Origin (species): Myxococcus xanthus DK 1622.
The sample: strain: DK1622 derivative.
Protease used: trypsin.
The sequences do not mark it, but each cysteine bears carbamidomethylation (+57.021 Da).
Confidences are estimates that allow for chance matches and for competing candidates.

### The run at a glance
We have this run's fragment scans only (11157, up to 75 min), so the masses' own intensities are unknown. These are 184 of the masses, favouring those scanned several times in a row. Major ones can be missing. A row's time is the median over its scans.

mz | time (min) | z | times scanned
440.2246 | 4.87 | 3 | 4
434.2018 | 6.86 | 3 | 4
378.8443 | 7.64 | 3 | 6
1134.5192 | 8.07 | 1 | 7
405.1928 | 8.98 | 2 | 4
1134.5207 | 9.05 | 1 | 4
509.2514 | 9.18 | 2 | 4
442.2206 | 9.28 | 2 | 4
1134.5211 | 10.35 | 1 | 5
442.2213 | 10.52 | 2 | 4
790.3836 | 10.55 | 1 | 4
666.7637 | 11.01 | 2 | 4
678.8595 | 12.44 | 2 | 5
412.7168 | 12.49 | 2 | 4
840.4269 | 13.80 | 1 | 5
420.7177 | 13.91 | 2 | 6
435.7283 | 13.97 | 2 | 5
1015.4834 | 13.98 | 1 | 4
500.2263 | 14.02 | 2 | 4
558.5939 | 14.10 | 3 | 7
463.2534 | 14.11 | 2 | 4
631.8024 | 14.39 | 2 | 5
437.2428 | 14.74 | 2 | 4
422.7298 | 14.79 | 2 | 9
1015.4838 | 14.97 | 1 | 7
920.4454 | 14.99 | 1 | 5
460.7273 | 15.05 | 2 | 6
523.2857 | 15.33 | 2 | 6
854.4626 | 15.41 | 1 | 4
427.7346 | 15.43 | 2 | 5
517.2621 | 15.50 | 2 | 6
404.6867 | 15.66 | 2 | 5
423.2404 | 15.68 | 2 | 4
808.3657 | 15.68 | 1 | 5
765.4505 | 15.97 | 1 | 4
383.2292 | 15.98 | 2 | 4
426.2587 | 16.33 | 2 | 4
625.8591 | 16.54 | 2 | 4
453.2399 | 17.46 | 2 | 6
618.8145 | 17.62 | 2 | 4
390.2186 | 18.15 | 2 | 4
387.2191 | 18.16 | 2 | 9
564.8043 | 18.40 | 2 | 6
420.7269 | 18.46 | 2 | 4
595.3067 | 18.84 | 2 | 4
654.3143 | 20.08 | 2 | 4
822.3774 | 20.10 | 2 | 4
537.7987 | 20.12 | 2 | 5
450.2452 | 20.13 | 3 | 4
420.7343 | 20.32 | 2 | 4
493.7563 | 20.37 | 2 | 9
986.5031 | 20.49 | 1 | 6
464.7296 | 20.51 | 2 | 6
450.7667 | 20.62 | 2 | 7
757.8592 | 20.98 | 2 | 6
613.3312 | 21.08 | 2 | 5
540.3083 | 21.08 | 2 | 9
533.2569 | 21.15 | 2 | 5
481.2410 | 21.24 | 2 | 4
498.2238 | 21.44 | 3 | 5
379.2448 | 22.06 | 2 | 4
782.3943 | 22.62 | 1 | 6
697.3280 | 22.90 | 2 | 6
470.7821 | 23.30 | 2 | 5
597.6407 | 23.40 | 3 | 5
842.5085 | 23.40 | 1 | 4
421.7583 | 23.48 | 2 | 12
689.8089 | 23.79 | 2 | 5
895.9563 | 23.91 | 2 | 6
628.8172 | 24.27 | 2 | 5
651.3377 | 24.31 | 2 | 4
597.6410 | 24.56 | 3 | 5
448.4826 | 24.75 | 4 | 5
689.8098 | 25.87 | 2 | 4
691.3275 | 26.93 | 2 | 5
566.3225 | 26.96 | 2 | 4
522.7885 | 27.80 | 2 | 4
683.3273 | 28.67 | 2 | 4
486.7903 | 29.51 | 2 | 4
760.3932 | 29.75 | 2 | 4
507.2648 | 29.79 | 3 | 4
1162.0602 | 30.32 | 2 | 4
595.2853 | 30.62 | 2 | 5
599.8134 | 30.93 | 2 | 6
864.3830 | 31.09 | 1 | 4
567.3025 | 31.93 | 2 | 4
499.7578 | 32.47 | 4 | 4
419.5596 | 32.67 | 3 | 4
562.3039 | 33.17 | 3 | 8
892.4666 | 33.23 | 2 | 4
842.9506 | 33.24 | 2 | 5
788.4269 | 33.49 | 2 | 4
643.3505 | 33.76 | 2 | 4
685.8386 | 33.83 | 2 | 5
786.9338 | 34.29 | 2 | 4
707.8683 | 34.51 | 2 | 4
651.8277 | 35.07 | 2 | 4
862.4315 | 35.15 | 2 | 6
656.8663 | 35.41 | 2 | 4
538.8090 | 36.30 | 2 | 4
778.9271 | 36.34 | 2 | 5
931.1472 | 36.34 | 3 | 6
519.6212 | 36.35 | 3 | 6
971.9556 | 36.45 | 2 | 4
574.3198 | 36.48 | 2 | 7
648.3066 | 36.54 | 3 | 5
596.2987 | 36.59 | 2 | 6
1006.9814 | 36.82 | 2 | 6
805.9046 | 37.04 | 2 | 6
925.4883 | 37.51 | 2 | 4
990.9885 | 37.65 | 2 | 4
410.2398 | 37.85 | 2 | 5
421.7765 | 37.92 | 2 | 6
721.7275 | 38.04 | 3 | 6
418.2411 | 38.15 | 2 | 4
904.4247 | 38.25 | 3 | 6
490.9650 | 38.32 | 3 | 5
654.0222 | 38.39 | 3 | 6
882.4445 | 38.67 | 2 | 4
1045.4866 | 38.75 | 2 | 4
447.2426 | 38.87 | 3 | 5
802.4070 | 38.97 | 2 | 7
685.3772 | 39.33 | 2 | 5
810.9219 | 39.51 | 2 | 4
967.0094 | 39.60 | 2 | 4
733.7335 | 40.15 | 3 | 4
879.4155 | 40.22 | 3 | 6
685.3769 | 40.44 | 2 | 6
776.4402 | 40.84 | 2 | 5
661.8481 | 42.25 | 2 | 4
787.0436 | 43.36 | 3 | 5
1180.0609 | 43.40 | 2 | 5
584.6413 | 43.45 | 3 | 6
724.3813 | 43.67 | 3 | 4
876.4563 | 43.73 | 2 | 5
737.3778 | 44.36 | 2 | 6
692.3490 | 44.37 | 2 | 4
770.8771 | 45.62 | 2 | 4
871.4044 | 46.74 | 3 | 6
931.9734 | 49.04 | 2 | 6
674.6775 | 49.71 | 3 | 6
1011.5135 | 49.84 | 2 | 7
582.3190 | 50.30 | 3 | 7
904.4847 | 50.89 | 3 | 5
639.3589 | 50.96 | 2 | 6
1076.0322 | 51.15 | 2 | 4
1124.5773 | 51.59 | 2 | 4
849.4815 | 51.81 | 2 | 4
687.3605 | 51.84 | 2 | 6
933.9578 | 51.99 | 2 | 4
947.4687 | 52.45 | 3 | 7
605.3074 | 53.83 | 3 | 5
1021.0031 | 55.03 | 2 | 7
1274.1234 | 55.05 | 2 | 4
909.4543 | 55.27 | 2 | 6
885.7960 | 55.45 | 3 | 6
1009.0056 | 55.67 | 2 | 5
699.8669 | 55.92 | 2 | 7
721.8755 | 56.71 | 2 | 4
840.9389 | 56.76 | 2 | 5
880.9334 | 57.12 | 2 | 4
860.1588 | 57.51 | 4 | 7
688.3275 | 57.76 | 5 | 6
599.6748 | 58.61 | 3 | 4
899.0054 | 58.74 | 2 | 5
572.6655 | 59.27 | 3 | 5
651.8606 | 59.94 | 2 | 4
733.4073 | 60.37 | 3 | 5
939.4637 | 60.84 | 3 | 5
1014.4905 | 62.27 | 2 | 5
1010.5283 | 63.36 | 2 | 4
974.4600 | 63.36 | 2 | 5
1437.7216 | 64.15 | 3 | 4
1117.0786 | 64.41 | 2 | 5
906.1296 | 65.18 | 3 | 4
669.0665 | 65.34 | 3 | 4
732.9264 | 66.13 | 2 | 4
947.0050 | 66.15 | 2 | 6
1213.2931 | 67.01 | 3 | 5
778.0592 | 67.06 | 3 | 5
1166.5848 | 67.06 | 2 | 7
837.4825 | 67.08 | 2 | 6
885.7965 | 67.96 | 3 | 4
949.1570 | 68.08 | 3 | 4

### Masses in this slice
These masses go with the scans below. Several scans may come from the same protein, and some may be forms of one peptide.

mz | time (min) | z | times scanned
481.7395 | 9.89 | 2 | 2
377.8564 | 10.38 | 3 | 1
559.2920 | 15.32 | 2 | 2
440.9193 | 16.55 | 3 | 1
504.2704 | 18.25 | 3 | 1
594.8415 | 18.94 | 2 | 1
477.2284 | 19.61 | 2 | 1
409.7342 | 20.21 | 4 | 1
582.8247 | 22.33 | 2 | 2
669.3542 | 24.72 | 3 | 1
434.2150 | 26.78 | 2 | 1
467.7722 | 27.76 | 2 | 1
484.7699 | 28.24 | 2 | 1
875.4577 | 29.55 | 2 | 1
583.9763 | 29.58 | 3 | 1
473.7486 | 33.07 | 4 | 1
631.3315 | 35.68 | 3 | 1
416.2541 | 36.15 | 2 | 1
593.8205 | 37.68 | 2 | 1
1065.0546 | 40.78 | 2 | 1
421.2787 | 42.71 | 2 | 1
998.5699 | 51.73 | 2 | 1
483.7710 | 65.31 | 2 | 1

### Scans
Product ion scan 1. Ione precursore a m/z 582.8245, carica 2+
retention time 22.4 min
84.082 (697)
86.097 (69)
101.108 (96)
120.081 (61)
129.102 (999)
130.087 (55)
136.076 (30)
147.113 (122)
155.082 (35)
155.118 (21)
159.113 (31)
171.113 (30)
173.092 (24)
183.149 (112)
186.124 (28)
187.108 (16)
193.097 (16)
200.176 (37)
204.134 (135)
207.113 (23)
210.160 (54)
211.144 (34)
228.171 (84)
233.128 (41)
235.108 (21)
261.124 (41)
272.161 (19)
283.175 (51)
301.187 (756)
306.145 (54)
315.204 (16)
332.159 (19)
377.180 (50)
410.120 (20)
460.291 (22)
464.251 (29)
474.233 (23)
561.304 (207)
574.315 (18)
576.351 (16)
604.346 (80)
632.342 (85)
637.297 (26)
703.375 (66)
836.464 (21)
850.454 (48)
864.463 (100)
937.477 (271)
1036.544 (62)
Hits:
1) KVSFAAPYPGK (99%)
Peaks accounted for: 129.102 (y1-18), 301.187 (y3), 84.082 (K-17 immonium), 937.477 (y9), 561.304 (y5), 204.134 (y2), 147.113 (y1), 864.463 (b8), 101.108 (a1), 632.342 (y6), 228.171 (b2), 604.346 (b6), 703.375 (y7), 1036.544 (y10), 120.081 (F immonium), 130.087 (y1-17), 210.160 (b2-18), 306.145 (int SFA), 283.175 (y3-18), 377.180 (int SFAA), 850.454 (y8), 261.124 (int PY), 233.128 (int PY-28), 200.176 (a2), 155.082 (int PG), 211.144 (b2-17), 136.076 (Y immonium), 464.251 (y4), 186.124 (y2-18), 207.113 (int SF-28), 836.464 (a8), 235.108 (int SF), 332.159 (int APY), 574.315 (p-17^2), 315.204 (b3), 187.108 (y2-17), 576.351 (a6)

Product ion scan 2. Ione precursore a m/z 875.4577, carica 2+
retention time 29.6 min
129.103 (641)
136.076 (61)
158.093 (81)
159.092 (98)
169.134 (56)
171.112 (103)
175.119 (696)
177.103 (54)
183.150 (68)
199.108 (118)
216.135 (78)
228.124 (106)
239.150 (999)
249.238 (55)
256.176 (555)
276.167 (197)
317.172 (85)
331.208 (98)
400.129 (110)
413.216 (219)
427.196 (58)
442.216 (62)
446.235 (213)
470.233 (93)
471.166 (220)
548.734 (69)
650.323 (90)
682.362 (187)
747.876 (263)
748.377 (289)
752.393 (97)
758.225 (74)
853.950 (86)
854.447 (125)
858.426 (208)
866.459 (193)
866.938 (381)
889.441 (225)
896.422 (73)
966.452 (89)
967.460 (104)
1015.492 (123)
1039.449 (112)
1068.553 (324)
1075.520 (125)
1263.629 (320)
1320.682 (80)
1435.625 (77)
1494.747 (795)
Hits:
1) VRPAGSNPLGGWAGPGTR (90%)
Peaks accounted for: 239.150 (b2-17), 1494.747 (y16), 175.119 (y1), 256.176 (b2), 1068.553 (y11), 748.377 (y16^2 M+1), 747.876 (y16^2), 413.216 (y4-17), 858.426 (y9), 276.167 (y2), 866.459 (p-18^2), 682.362 (b7), 171.112 (int LG), 159.092 (W immonium), 470.233 (y5-17), 158.093 (y1-17), 1320.682 (b14), 427.196 (int PAGSN)
Likely also present: TPSSDSTWTLNDDGVR, charge 2, m/z 875.90; its peaks: 199.108 (b2), 331.208 (y3), 446.235 (y4), 889.441 (y8), 1075.520 (y9)

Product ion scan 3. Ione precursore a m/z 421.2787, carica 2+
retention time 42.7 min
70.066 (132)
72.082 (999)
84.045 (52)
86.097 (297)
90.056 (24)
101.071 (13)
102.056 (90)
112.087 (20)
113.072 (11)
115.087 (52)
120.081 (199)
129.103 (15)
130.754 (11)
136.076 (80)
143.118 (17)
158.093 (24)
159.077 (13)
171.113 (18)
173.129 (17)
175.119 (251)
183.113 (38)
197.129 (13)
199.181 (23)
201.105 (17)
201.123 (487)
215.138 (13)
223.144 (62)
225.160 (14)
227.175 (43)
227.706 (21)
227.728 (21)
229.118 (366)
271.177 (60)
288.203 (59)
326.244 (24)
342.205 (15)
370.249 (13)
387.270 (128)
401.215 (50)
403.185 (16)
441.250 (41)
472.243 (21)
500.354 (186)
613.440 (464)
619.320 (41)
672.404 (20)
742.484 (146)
Hits:
1) VELLVLR (99%)
Peaks accounted for: 72.082 (V immonium), 201.123 (a2), 613.440 (y5), 229.118 (b2), 86.097 (L/I immonium), 175.119 (y1), 500.354 (y4), 742.484 (y6), 387.270 (y3), 102.056 (E immonium), 271.177 (y2-17), 288.203 (y2), 84.045 (E-18 immonium), 227.175 (int LL), 158.093 (y1-17), 326.244 (int LLV), 199.181 (int LL-28), 112.087 (R-17 immonium), 342.205 (b3), 370.249 (y3-17)

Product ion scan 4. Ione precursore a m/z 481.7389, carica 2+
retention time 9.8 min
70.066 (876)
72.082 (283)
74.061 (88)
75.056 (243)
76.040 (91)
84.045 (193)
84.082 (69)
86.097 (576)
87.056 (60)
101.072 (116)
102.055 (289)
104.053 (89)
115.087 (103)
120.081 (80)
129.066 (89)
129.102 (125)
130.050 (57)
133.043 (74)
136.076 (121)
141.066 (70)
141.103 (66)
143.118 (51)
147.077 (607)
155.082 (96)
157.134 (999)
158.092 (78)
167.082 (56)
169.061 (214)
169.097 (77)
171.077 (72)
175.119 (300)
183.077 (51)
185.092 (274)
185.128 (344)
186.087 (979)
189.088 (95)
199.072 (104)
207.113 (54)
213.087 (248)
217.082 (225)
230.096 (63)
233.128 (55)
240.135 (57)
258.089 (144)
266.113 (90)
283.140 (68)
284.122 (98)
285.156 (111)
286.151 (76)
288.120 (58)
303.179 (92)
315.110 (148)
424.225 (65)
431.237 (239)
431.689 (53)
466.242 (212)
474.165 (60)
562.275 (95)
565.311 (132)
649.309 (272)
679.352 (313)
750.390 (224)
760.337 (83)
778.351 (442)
Hits:
1) DPANVYQR (99%)
Peaks accounted for: 70.066 (P immonium), 679.352 (y5), 175.119 (y1), 72.082 (V immonium), 185.092 (a2), 213.087 (b2), 750.390 (y6), 466.242 (y3), 84.045 (Q-17 immonium), 565.311 (y4), 136.076 (Y immonium), 101.072 (Q immonium), 285.156 (int ANV), 284.122 (b3), 303.179 (y2), 266.113 (b3-18), 158.092 (y1-17), 286.151 (y2-17), 283.140 (int PAN), 424.225 (y7^2), 87.056 (N immonium)
Likely also present: AIESMGAQR, charge 2, m/z 481.74; its peaks: 185.128 (b2), 431.237 (y4), 562.275 (y5), 649.309 (y6), 778.351 (y7)

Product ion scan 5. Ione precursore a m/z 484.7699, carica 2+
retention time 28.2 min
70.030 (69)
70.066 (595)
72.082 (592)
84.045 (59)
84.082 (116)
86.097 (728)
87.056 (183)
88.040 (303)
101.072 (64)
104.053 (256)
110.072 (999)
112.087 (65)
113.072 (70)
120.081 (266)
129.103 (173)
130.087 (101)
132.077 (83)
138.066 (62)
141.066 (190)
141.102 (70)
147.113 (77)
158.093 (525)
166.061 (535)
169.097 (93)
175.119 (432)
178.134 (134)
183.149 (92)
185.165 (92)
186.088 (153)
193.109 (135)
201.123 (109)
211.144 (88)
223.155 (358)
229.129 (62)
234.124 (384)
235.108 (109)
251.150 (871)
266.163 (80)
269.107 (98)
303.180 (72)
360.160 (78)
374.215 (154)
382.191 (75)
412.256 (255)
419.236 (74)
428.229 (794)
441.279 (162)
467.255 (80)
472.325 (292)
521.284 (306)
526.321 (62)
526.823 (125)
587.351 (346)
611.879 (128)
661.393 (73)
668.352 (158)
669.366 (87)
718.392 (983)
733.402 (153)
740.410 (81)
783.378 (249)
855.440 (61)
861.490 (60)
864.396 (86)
Hits:
1) LHMDLIAR (99%)
Peaks accounted for: 110.072 (H immonium), 718.392 (y6), 251.150 (b2), 428.229 (y7^2), 86.097 (L/I immonium), 158.093 (y1-17), 175.119 (y1), 223.155 (a2), 587.351 (y5), 88.040 (D immonium), 472.325 (y4), 104.053 (M immonium), 269.107 (int HM), 360.160 (int MDL), 382.191 (b3), 112.087 (R-17 immonium), 229.129 (y2-17)

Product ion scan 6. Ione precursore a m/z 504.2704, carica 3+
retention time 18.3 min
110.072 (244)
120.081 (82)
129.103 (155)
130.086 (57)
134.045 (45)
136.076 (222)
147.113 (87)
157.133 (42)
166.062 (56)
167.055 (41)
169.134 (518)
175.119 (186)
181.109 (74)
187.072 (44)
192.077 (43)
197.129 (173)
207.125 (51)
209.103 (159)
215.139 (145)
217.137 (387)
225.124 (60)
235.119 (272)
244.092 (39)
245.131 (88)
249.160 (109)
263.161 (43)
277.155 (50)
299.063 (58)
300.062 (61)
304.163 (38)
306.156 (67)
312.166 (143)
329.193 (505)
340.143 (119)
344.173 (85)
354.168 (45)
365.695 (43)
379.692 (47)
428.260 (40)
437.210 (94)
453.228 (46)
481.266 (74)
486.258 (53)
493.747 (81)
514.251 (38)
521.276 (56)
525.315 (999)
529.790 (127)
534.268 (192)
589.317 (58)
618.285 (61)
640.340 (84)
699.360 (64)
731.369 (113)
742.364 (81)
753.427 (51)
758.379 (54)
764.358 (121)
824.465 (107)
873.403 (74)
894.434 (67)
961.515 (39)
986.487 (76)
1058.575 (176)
Hits:
1) IMAHPHALDPVPGR (50%)
2) LMAHPHALDPVPGR (50%)
The I/L forms fit the peaks equally well.
Peaks accounted for (top candidate): 525.315 (y5), 169.134 (int PV-28), 329.193 (y3), 217.137 (a2), 235.119 (int HP), 110.072 (H immonium), 534.268 (int PHALD), 175.119 (y1), 1058.575 (y10), 197.129 (int PV), 209.103 (int AH), 312.166 (y3-17), 529.790 (y10^2), 340.143 (int MAH), 824.465 (y8), 245.131 (b2), 344.173 (b6^2), 640.340 (y6), 493.747 (b9^2), 986.487 (b9), 481.266 (y9^2), 181.109 (int AH-28), 306.156 (int AHP), 699.360 (y13^2), 589.317 (y11-18^2), 521.276 (y10-17^2), 758.379 (b7), 753.427 (y7), 207.125 (int HP-28), 379.692 (b7^2), 453.228 (b4), 263.161 (y5^2), 428.260 (y4), 961.515 (y9)

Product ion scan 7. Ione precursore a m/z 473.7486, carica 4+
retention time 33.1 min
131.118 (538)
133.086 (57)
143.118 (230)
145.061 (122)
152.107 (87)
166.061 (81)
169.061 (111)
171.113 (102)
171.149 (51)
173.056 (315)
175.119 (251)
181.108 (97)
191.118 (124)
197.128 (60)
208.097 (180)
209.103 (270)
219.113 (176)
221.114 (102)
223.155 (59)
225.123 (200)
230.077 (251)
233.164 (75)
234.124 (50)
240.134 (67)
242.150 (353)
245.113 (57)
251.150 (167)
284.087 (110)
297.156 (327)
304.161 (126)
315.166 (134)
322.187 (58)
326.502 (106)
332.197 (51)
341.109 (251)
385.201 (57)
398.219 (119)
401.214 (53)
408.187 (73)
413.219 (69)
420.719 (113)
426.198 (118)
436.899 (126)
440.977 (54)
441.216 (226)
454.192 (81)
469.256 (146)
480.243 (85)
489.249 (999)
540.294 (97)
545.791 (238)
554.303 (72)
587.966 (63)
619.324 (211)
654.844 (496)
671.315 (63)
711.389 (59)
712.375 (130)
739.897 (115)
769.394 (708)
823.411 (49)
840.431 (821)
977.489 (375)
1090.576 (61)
Hits:
1) LQGDGLAFIHAGGTLHER (99%)
Peaks accounted for: 489.249 (y9^2), 840.431 (y8), 769.394 (y7), 654.844 (y12^2), 977.489 (y9), 242.150 (b2), 173.056 (int GD), 209.103 (int HA), 175.119 (y1), 230.077 (int GDG), 545.791 (y10^2), 143.118 (int GL-28), 441.216 (y3), 619.324 (b13^2), 225.123 (b2-17), 219.113 (int AF), 251.150 (int IH), 469.256 (int AFIH), 712.375 (y6), 436.899 (y12^3), 304.161 (y2), 191.118 (int AF-28), 145.061 (int GD-28), 398.219 (int FIH), 739.897 (y14^2), 420.719 (y8^2), 326.502 (y9^3), 171.113 (int GL), 221.114 (y3^2), 181.108 (int HA-28), 480.243 (y9-18^2), 454.192 (b5-17), 554.303 (y4), 413.219 (y11^3), 1090.576 (y10), 223.155 (int IH-28), 711.389 (y13^2), 322.187 (int IHA), 385.201 (y7^2), 332.197 (int LAF), 823.411 (y8-17)

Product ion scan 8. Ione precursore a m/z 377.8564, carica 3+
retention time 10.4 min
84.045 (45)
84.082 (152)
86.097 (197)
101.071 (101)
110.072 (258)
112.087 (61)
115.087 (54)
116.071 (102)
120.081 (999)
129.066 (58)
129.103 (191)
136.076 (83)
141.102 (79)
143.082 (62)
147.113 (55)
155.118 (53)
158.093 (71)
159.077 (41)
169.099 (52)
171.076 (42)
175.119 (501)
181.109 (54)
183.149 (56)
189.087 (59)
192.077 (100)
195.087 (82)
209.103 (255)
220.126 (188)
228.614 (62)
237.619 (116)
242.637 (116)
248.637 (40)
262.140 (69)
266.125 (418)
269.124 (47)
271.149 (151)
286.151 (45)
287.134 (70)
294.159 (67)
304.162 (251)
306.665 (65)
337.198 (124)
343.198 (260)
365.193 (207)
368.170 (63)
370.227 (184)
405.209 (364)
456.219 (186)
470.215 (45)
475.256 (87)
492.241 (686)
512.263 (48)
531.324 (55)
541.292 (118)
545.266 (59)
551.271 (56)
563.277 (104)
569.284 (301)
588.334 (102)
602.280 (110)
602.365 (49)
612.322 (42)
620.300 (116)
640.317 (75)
Hits:
1) AHGVFGASTER (99%)
Peaks accounted for: 120.081 (F immonium), 492.241 (y4), 175.119 (y1), 266.125 (b3), 405.209 (y3), 569.284 (b6), 110.072 (H immonium), 209.103 (b2), 304.162 (y2), 365.193 (b4), 337.198 (a4), 541.292 (a6), 620.300 (y6), 237.619 (y4-18^2), 563.277 (y5), 101.071 (int GA-28), 195.087 (int HG), 640.317 (b7), 158.093 (y1-17), 287.134 (y2-17), 112.087 (R-17 immonium), 189.087 (int ST), 545.266 (y5-18), 129.066 (int GA), 551.271 (b6-18), 181.109 (a2), 512.263 (b5), 84.045 (E-18 immonium), 286.151 (y2-18), 470.215 (b10-18^2), 171.076 (int ST-18), 612.322 (a7), 159.077 (int AS)

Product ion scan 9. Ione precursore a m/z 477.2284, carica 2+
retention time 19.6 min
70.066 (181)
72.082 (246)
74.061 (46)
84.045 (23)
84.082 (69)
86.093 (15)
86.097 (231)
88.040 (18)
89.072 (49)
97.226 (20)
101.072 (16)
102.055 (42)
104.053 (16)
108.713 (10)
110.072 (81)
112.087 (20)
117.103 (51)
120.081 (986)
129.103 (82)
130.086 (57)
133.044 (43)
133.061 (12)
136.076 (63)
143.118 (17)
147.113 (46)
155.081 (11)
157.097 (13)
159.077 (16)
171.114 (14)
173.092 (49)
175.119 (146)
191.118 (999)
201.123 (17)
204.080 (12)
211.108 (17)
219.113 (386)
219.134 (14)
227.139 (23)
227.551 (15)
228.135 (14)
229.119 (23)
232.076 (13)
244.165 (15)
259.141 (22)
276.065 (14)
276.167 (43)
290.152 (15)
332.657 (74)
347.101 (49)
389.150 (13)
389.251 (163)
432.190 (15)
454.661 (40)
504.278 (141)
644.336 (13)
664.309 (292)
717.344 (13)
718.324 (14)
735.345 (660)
Hits:
1) AFACDLTR (99%)
Peaks accounted for: 191.118 (a2), 120.081 (F immonium), 735.345 (y6), 219.113 (b2), 664.309 (y5), 86.097 (L/I immonium), 389.251 (y3), 175.119 (y1), 504.278 (y4), 332.657 (y5^2), 347.101 (int ACD), 74.061 (T immonium), 133.044 (C(cam) immonium), 276.167 (y2), 229.119 (int DL), 259.141 (y2-17), 112.087 (R-17 immonium), 88.040 (D immonium), 201.123 (int DL-28), 290.152 (b3), 718.324 (y6-17), 276.065 (int CD), 389.150 (int CDL), 232.076 (int AC), 204.080 (int AC-28)

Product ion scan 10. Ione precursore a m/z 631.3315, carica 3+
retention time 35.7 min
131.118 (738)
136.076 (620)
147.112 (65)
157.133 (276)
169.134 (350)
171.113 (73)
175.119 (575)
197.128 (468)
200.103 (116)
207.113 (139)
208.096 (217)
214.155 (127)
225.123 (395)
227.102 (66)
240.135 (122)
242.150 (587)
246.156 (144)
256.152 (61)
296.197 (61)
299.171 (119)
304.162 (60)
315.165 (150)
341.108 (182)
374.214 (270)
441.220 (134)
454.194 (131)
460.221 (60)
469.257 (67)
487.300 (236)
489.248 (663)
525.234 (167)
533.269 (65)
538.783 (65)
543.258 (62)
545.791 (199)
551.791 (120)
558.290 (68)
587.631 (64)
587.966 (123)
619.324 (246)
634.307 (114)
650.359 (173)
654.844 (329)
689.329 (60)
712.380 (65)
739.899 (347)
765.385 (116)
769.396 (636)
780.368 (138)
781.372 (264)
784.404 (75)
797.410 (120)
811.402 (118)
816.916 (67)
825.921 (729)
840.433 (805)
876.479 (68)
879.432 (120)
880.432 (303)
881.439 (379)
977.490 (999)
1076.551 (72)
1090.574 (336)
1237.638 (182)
The same neutral mass as scan 7, in a different charge state, but 3 min later. Recurring here: that scan's y7, y8, y9, y9^2, y10, y10^2, y12^2 and y14^2.
Hits:
1) LQGDGLAFIHAGGTLHER (99%)
Peaks accounted for: 977.490 (y9), 840.433 (y8), 825.921 (y16^2), 489.248 (y9^2), 769.396 (y7), 242.150 (b2), 175.119 (y1), 225.123 (b2-17), 881.439 (y17-17^2), 739.899 (y14^2), 1090.574 (y10), 654.844 (y12^2), 619.324 (b13^2), 545.791 (y10^2), 1237.638 (b13), 441.220 (y3), 454.194 (b5-17), 214.155 (a2), 797.410 (y15^2), 299.171 (b3), 784.404 (b8-18), 171.113 (int GL), 469.257 (int AFIH), 816.916 (y16-18^2), 712.380 (y6), 304.162 (y2)

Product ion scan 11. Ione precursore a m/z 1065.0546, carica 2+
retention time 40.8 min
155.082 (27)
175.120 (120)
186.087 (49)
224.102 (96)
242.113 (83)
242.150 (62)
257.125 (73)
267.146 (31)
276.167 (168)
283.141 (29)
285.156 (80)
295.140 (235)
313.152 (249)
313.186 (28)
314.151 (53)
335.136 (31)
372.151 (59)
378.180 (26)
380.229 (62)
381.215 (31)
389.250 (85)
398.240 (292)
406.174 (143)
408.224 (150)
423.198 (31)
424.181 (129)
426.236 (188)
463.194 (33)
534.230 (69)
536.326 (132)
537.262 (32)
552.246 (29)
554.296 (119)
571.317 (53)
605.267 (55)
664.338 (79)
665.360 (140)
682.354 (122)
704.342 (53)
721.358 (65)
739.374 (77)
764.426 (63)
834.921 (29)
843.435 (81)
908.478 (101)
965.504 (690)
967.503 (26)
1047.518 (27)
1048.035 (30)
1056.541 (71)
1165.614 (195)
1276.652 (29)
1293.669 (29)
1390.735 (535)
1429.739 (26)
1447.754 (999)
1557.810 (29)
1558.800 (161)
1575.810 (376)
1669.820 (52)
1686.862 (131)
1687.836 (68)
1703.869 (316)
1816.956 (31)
Hits:
1) GPSAIQQGPQTVGGSVEFITR (99%)
Peaks accounted for: 1447.754 (y14), 965.504 (y9), 1390.735 (y13), 1575.810 (y15), 1703.869 (y16), 398.240 (a5), 313.152 (b4), 295.140 (b4-18), 1165.614 (y11), 426.236 (b5), 276.167 (y2), 1558.800 (y15-17), 408.224 (b5-18), 665.360 (y5), 536.326 (y4), 1686.862 (y16-17), 682.354 (b7), 175.120 (y1), 554.296 (b6), 908.478 (y8), 224.102 (b3-18), 389.250 (y3), 242.113 (b3), 843.435 (y16-18^2), 285.156 (a4), 664.338 (b7-18), 739.374 (b8), 257.125 (int QQ), 1056.541 (p-17^2), 721.358 (b8-18), 764.426 (y6), 242.150 (int IQ), 186.087 (int QG), 537.262 (b6-17), 1816.956 (y17), 283.141 (int QGP), 1557.810 (y15-18), 1293.669 (y12), 1276.652 (y12-17), 313.186 (int AIQ), 1047.518 (b11-18), 155.082 (b2), 1429.739 (y14-18)

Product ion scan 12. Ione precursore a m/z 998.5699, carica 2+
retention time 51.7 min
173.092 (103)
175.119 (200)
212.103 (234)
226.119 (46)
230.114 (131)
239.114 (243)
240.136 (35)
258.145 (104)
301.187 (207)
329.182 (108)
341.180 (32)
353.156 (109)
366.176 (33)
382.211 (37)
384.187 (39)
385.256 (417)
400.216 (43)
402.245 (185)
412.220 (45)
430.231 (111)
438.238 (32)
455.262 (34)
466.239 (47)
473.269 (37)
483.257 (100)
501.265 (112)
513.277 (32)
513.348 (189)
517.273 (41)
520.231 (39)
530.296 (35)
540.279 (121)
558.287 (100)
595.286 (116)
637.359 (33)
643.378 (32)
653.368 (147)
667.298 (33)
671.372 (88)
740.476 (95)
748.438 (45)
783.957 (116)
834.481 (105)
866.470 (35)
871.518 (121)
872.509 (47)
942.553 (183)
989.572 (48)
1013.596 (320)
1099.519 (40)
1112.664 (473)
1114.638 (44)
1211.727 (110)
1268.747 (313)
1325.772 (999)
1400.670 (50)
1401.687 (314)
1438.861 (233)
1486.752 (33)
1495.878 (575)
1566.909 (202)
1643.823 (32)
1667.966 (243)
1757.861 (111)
Hits:
1) ATGVTAGLGGVVAAMQVKPLR (99%)
Peaks accounted for: 1325.772 (y13), 1495.878 (y15), 1112.664 (y10), 385.256 (y3), 1013.596 (y9), 1268.747 (y12), 1667.966 (y17), 212.103 (b3-18), 1438.861 (y14), 301.187 (a4), 1566.909 (y16), 175.119 (y1), 513.348 (y4), 942.553 (y8), 653.368 (b8-18), 230.114 (b3), 540.279 (b7-18), 871.518 (y7), 783.957 (y16^2), 501.265 (b6), 430.231 (b5), 1211.727 (y11), 329.182 (b4), 834.481 (y17^2), 258.145 (int TGV), 173.092 (b2), 483.257 (b6-18), 558.287 (b7), 740.476 (y6), 671.372 (b8), 989.572 (p-18^2), 748.438 (y15^2), 412.220 (b5-18), 473.269 (a6), 530.296 (a7), 240.136 (int TGV-18), 866.470 (b11-18), 643.378 (a8)

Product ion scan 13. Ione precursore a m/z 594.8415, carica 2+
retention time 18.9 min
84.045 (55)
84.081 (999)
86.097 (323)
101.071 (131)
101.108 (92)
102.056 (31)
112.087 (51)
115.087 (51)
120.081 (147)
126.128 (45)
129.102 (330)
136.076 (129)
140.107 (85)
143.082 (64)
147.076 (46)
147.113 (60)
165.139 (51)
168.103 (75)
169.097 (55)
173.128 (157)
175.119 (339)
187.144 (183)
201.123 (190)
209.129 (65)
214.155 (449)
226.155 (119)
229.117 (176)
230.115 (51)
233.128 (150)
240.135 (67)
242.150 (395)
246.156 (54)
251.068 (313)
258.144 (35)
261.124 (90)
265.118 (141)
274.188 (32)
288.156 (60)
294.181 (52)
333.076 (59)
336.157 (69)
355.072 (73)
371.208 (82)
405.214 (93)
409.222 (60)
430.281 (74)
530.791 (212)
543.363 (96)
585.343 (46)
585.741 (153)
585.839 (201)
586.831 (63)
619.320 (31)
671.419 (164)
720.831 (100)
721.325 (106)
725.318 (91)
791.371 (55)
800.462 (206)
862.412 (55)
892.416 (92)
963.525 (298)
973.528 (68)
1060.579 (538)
Hits:
1) KPYEQLAIAR (99%)
Peaks accounted for: 84.081 (K-17 immonium), 1060.579 (y9), 175.119 (y1), 86.097 (L/I immonium), 963.525 (y8), 530.791 (y9^2), 800.462 (y7), 585.839 (p-18^2), 671.419 (y6), 101.071 (Q immonium), 136.076 (Y immonium), 226.155 (b2), 543.363 (y5), 101.108 (a1), 371.208 (b3-18), 430.281 (y4), 209.129 (b2-17), 84.045 (E-18 immonium), 246.156 (y2), 112.087 (R-17 immonium), 102.056 (E immonium)

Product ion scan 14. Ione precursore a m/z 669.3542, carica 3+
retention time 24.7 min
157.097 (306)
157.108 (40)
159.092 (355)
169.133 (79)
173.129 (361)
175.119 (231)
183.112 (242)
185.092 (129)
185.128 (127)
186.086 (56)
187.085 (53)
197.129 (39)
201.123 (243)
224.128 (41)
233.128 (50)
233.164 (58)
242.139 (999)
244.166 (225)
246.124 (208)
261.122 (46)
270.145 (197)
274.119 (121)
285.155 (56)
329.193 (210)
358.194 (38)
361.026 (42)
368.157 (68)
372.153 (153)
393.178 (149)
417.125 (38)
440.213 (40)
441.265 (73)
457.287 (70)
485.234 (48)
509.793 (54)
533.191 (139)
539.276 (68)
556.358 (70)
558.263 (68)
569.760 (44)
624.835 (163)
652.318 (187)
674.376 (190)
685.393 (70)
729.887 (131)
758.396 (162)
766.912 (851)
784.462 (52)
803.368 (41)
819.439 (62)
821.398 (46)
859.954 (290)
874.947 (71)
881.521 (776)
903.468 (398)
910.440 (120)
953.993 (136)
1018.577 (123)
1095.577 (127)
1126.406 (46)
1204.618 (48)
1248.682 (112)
Hits:
1) VTSWGQVTEHPVEVKPGR (99%)
Peaks accounted for: 766.912 (y14^2), 881.521 (y8), 903.468 (y16^2), 173.129 (a2), 159.092 (W immonium), 859.954 (y15^2), 201.123 (b2), 183.112 (b2-18), 175.119 (y1), 329.193 (y3), 246.124 (int SW-28), 270.145 (b3-18), 674.376 (y12^2), 652.318 (b12-18^2), 624.835 (y11^2), 953.993 (y17^2), 729.887 (y13-17^2), 1018.577 (y9), 274.119 (int SW), 1248.682 (y11), 169.133 (int PV-28), 441.265 (y8^2), 685.393 (y6), 457.287 (y4), 556.358 (y5), 368.157 (int TEH), 285.155 (int GQV), 186.086 (int GQ), 509.793 (y9^2), 784.462 (y7), 157.108 (y1-18), 197.129 (int PV)

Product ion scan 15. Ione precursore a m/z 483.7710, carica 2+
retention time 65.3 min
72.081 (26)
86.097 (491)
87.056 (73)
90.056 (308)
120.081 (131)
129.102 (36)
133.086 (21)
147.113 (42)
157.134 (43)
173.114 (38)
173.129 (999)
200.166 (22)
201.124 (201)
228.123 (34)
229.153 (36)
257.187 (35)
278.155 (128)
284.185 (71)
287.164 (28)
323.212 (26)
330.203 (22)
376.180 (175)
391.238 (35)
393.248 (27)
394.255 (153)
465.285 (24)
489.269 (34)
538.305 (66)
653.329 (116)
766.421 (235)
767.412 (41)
Hits:
1) SLLDFLMK (99%)
Peaks accounted for: 173.129 (a2), 86.097 (L/I immonium), 766.421 (y6), 201.124 (b2), 120.081 (F immonium), 278.155 (y2), 653.329 (y5), 538.305 (y4), 147.113 (y1), 129.102 (y1-18), 391.238 (y3), 489.269 (int LLDF)

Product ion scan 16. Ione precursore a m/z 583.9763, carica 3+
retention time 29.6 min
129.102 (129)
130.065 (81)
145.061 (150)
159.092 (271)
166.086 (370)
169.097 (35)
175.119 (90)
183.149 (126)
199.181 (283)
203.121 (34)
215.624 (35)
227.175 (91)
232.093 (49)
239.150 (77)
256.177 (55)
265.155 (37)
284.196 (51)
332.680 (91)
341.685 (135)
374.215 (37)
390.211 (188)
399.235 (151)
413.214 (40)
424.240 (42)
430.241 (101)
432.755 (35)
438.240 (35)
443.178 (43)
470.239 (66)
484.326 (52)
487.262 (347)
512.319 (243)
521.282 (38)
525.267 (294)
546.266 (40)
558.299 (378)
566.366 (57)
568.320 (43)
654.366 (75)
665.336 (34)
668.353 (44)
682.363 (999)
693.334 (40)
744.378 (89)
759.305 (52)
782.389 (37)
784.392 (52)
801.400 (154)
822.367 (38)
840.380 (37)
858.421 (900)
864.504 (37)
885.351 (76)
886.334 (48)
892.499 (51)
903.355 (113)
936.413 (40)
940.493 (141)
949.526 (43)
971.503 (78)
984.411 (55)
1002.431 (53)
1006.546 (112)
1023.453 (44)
The same neutral mass as scan 2, at another charge and at about the same time. Shared peaks include scan 2's b2, b7, y1 and y9.
Hits:
1) VRPAGSNPLGGWAGPGTR (99%)
Peaks accounted for: 682.363 (b7), 858.421 (y9), 558.299 (y6), 487.262 (y5), 159.092 (W immonium), 390.211 (b8^2), 801.400 (y8), 145.061 (int GS), 341.685 (b7^2), 1006.546 (b11), 430.241 (y4), 332.680 (b7-18^2), 175.119 (y1), 744.378 (y7), 971.503 (y10), 239.150 (b2-17), 654.366 (a7), 470.239 (y5-17), 256.177 (b2), 892.499 (b9), 568.320 (b6), 949.526 (b10), 413.214 (y4-17), 864.504 (a9), 438.240 (b9-17^2), 169.097 (int PA), 215.624 (y4^2), 665.336 (b7-17)

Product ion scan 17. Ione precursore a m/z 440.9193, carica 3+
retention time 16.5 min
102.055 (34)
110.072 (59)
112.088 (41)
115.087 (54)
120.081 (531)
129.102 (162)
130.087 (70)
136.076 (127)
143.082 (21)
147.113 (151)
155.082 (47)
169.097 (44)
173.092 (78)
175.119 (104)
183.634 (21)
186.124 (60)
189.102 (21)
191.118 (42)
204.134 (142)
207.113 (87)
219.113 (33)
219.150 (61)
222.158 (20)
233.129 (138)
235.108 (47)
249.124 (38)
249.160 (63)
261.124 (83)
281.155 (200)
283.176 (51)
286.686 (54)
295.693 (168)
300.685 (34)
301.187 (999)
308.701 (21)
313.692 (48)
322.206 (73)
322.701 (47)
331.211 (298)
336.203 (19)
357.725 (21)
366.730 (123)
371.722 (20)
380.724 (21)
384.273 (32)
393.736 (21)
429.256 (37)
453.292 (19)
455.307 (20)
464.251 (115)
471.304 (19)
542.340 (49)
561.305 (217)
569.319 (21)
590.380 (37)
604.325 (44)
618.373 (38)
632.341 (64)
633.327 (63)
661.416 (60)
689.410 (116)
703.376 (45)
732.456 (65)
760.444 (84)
Relative to scan 1, the neutral mass is about 156.10 Da heavier. The peaks in common include scan 1's y1, y2, y3, y4, y5, y6 and y7. Shifted by that mass: that scan's b2 to 384.273 (b3 here), b3 to 471.304 (b4 here), b6 to 760.444 (b7 here).
Hits:
1) RKVSFAAPYPGK (99%)
Peaks accounted for: 301.187 (y3), 120.081 (F immonium), 561.305 (y5), 281.155 (y5^2), 129.102 (y1-18), 147.113 (y1), 204.134 (y2), 233.129 (int PY-28), 136.076 (Y immonium), 689.410 (b6), 464.251 (y4), 207.113 (int SF-28), 760.444 (b7), 261.124 (int PY), 130.087 (y1-17), 732.456 (a7), 632.341 (y6), 186.124 (y2-18), 661.416 (a6), 115.087 (int AA-28), 283.176 (y3-18), 155.082 (int PG), 235.108 (int SF), 703.376 (y7), 169.097 (int AP), 191.118 (int FA-28), 112.088 (R-17 immonium), 618.373 (b5), 590.380 (a5), 429.256 (b8^2), 300.685 (b5-18^2), 219.113 (int FA), 384.273 (b3), 183.634 (b3-18^2), 380.724 (b7^2), 143.082 (int AA), 371.722 (b7-18^2), 453.292 (b4-18), 471.304 (b4), 336.203 (b6-18^2)

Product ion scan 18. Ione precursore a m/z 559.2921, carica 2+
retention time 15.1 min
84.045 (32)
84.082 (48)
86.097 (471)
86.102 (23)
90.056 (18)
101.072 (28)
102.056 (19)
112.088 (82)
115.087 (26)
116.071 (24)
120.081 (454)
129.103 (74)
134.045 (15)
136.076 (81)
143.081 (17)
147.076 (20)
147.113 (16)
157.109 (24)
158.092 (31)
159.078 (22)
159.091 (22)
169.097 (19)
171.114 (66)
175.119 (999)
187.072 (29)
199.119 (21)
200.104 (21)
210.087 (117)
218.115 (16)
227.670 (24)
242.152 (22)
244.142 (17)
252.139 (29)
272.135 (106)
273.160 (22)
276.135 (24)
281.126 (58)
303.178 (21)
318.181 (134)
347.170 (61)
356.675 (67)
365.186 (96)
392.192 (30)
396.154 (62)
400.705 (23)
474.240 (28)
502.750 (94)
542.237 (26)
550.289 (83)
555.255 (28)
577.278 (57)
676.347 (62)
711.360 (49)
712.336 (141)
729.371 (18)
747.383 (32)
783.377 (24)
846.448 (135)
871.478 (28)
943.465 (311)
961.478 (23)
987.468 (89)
Hits:
1) RDLMDALQR (35%)
Peaks accounted for: 175.119 (y1), 86.097 (L/I immonium), 943.465 (b8), 846.448 (y7), 272.135 (b2), 550.289 (p-18^2), 112.088 (R-17 immonium), 84.045 (Q-17 immonium), 158.092 (y1-17), 187.072 (int DA), 101.072 (Q immonium), 157.109 (y1-18), 961.478 (y8), 159.078 (int DA-28), 242.152 (int LQ), 303.178 (y2), 244.142 (a2)

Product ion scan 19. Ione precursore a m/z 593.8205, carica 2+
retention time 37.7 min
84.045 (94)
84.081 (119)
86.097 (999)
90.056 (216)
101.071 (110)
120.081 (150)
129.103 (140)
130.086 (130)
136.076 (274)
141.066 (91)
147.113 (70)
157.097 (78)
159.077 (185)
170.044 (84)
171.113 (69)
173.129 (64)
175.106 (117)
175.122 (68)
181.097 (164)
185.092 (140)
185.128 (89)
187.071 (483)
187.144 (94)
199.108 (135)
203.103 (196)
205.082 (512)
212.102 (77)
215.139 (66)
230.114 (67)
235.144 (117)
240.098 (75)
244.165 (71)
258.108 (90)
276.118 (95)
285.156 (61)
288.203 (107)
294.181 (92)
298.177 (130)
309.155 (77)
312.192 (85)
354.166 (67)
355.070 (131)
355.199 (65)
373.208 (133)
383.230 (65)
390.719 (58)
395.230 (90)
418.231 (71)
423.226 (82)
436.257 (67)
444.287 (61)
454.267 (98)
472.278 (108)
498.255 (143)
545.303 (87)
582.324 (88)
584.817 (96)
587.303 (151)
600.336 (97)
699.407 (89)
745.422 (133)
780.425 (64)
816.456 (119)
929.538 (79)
Hits:
1) QELASLAGELR (90%)
Peaks accounted for: 86.097 (L/I immonium), 745.422 (y7), 816.456 (y8), 101.071 (a1), 288.203 (y2), 584.817 (p-18^2), 84.045 (E-18 immonium), 258.108 (b2), 545.303 (y5), 929.538 (y9), 240.098 (b2-18), 230.114 (a2), 354.166 (b3-17)

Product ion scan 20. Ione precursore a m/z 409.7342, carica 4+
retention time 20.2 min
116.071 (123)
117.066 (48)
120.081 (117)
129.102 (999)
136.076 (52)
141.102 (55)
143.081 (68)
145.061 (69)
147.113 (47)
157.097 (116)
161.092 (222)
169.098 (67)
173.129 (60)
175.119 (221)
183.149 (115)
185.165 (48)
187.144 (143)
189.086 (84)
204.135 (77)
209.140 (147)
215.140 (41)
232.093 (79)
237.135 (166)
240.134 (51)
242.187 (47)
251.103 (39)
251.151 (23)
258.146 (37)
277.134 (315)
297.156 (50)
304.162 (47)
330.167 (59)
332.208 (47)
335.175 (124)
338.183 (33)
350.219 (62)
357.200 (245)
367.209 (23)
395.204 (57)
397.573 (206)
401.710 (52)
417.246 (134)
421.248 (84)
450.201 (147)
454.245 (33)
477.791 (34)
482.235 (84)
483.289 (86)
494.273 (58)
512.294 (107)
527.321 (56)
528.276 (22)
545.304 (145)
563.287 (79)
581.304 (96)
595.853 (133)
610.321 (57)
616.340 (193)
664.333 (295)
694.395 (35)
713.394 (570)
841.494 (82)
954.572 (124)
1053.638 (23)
Hits:
1) TSGSIHVLKPAQLER (99%)
Peaks accounted for: 713.394 (y6), 357.200 (y6^2), 161.092 (a2), 175.119 (y1), 397.573 (y10^3), 616.340 (y5), 237.135 (int HV), 209.140 (int HV-28), 545.304 (y4), 417.246 (y3), 595.853 (y10^2), 954.572 (y8), 512.294 (y14^3), 483.289 (y13^3), 421.248 (y7^2), 189.086 (b2), 841.494 (y7), 232.093 (int SGS), 145.061 (int SG), 169.098 (int PA), 350.219 (int IHV), 395.204 (int GSIH), 527.321 (y9^2), 141.102 (int PA-28), 297.156 (int PAQ), 117.066 (int SG-28), 242.187 (int LK), 304.162 (y2), 477.791 (y8^2), 338.183 (int SIH), 251.151 (int IH), 1053.638 (y9), 528.276 (y4-17)
Likely also present: GVTLDMGK, charge 2, m/z 410.71; its peaks: 147.113 (y1), 157.097 (b2), 204.135 (y2), 258.146 (b3), 335.175 (y3), 450.201 (y4), 563.287 (y5), 664.333 (y6)

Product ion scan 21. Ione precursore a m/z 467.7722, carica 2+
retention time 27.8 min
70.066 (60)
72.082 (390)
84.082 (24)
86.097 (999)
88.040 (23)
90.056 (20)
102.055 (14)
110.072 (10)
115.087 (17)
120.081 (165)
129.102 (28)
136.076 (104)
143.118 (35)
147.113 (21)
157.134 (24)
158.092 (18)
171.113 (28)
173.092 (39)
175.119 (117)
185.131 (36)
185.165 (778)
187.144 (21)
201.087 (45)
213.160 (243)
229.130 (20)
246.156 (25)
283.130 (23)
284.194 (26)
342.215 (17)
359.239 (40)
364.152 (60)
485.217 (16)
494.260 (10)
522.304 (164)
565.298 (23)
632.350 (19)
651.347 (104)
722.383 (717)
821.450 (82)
Hits:
1) LVAEYLAR (99%)
Peaks accounted for: 86.097 (L/I immonium), 185.165 (a2), 722.383 (y6), 72.082 (V immonium), 213.160 (b2), 522.304 (y4), 175.119 (y1), 136.076 (Y immonium), 651.347 (y5), 821.450 (y7), 364.152 (int AEY), 201.087 (int AE), 359.239 (y3), 173.092 (int AE-28), 143.118 (int VA-28), 171.113 (int VA), 284.194 (b3), 246.156 (y2), 229.130 (y2-17), 158.092 (y1-17), 342.215 (y3-17), 102.055 (E immonium)

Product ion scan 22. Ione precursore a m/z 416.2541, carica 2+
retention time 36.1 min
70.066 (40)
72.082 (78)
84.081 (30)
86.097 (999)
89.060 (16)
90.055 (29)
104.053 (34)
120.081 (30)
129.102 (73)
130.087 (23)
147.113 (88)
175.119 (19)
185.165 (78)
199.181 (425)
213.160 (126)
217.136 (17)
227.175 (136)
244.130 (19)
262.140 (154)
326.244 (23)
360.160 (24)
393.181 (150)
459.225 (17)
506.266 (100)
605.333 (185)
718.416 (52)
Hits:
1) LLVLMDK (99%)
Peaks accounted for: 86.097 (L/I immonium), 199.181 (a2), 605.333 (y5), 262.140 (y2), 393.181 (y3), 227.175 (b2), 213.160 (int LV), 506.266 (y4), 147.113 (y1), 185.165 (int LV-28), 72.082 (V immonium), 129.102 (y1-18), 718.416 (y6), 104.053 (M immonium), 84.081 (K-17 immonium), 360.160 (int LMD), 130.087 (y1-17), 326.244 (b3), 244.130 (y2-18), 459.225 (int VLMD)

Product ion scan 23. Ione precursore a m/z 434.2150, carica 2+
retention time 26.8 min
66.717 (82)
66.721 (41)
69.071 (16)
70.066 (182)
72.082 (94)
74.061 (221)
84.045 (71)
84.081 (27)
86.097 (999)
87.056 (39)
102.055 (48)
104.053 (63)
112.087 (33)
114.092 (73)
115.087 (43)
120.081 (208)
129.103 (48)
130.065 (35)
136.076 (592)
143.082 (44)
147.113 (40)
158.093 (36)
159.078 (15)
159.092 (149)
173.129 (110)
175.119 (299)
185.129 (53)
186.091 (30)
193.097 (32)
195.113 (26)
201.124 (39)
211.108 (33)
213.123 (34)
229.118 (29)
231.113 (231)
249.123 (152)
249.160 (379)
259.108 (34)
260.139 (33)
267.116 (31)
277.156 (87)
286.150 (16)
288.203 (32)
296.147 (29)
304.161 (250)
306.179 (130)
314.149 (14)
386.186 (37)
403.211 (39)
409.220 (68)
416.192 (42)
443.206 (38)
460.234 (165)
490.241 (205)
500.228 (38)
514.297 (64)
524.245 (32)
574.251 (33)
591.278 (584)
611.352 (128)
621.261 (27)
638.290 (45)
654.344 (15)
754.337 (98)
Hits:
1) LYMGPMR (99%)
Peaks accounted for: 86.097 (L/I immonium), 136.076 (Y immonium), 591.278 (y5), 249.160 (a2), 175.119 (y1), 70.066 (P immonium), 460.234 (y4), 754.337 (y6), 277.156 (b2), 104.053 (M immonium), 403.211 (y3), 443.206 (y4-17), 386.186 (y3-17), 158.093 (y1-17), 112.087 (R-17 immonium), 574.251 (y5-17)

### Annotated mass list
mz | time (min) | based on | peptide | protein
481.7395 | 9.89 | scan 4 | DPANVYQR | Tat (Twin-arginine translocation) pathway signal sequence domain protein (Q1D143)
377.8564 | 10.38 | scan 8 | AHGVFGASTER | TonB dependent receptor (Q1D2E5)
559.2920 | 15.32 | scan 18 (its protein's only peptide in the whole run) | RDLMDALQR (only a guess) | non-specific serine/threonine protein kinase (A0AAE6FXE9), if the peptide is right (rests on one peptide)
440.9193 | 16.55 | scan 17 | RKVSFAAPYPGK | TIGR00266 family protein (Q1DF90)
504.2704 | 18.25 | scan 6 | IMAHPHALDPVPGR (I or L uncertain) | Saccharopine dehydrogenase NADP binding domain-containing protein (Q1D417)
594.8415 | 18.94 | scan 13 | KPYEQLAIAR | Lipoprotein (Q1D0K2)
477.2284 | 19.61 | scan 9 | AFACDLTR | Tat (Twin-arginine translocation) pathway signal sequence domain protein (Q1D143)
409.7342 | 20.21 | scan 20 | TSGSIHVLKPAQLER | TonB dependent receptor (Q1D2E5)
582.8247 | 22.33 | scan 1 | KVSFAAPYPGK | TIGR00266 family protein (Q1DF90)
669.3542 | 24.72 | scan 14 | VTSWGQVTEHPVEVKPGR | Lipoprotein (Q1D0K2)
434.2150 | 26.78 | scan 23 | LYMGPMR | Saccharopine dehydrogenase NADP binding domain-containing protein (Q1D417)
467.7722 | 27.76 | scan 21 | LVAEYLAR | Saccharopine dehydrogenase NADP binding domain-containing protein (Q1D417)
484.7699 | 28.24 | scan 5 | LHMDLIAR | Tat (Twin-arginine translocation) pathway signal sequence domain protein (Q1D143)
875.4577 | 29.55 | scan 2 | VRPAGSNPLGGWAGPGTR | Tat (Twin-arginine translocation) pathway signal sequence domain protein (Q1D143)
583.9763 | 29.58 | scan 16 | VRPAGSNPLGGWAGPGTR | Tat (Twin-arginine translocation) pathway signal sequence domain protein (Q1D143)
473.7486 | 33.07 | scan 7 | LQGDGLAFIHAGGTLHER | TIGR00266 family protein (Q1DF90)
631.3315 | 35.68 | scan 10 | LQGDGLAFIHAGGTLHER | TIGR00266 family protein (Q1DF90)
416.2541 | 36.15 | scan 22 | LLVLMDK | Lipoprotein (Q1D0K2)
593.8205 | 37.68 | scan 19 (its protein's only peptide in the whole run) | QELASLAGELR | cheW4A (rests on one peptide)
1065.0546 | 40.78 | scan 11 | GPSAIQQGPQTVGGSVEFITR | TonB dependent receptor (Q1D2E5)
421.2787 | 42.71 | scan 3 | VELLVLR | Lipoprotein (Q1D0K2)
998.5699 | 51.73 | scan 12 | ATGVTAGLGGVVAAMQVKPLR | Saccharopine dehydrogenase NADP binding domain-containing protein (Q1D417)
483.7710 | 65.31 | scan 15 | SLLDFLMK | Tat (Twin-arginine translocation) pathway signal sequence domain protein (Q1D143)

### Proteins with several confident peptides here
- Scans 1, 7, 10 and 17: 3 peptides of TIGR00266 family protein (MXAN_0412, Q1DF90). These scans cover residues 90-101 and 153-170 of its 265 residues.
- Scans 2, 4, 5, 9, 15 and 16: 5 peptides of Tat (Twin-arginine translocation) pathway signal sequence domain protein (MXAN_5487, Q1D143). These scans cover residues 179-186, 210-217, 294-309 and 423-440 of its 478 residues.
- Scans 3, 13, 14 and 22: 4 peptides of Lipoprotein (MXAN_5683, Q1D0K2). These scans cover residues 69-75, 170-179 and 392-416 of its 418 residues.
- Scans 6, 12, 21 and 23: 4 peptides of Saccharopine dehydrogenase NADP binding domain-containing protein (MXAN_4435, Q1D417). These scans cover residues 22-29, 176-182, 209-222 and 289-309 of its 419 residues.
- Scans 8, 11 and 20: 3 peptides of TonB dependent receptor (MXAN_5023, Q1D2E5). These scans cover residues 121-135, 214-234 and 256-266 of its 802 residues.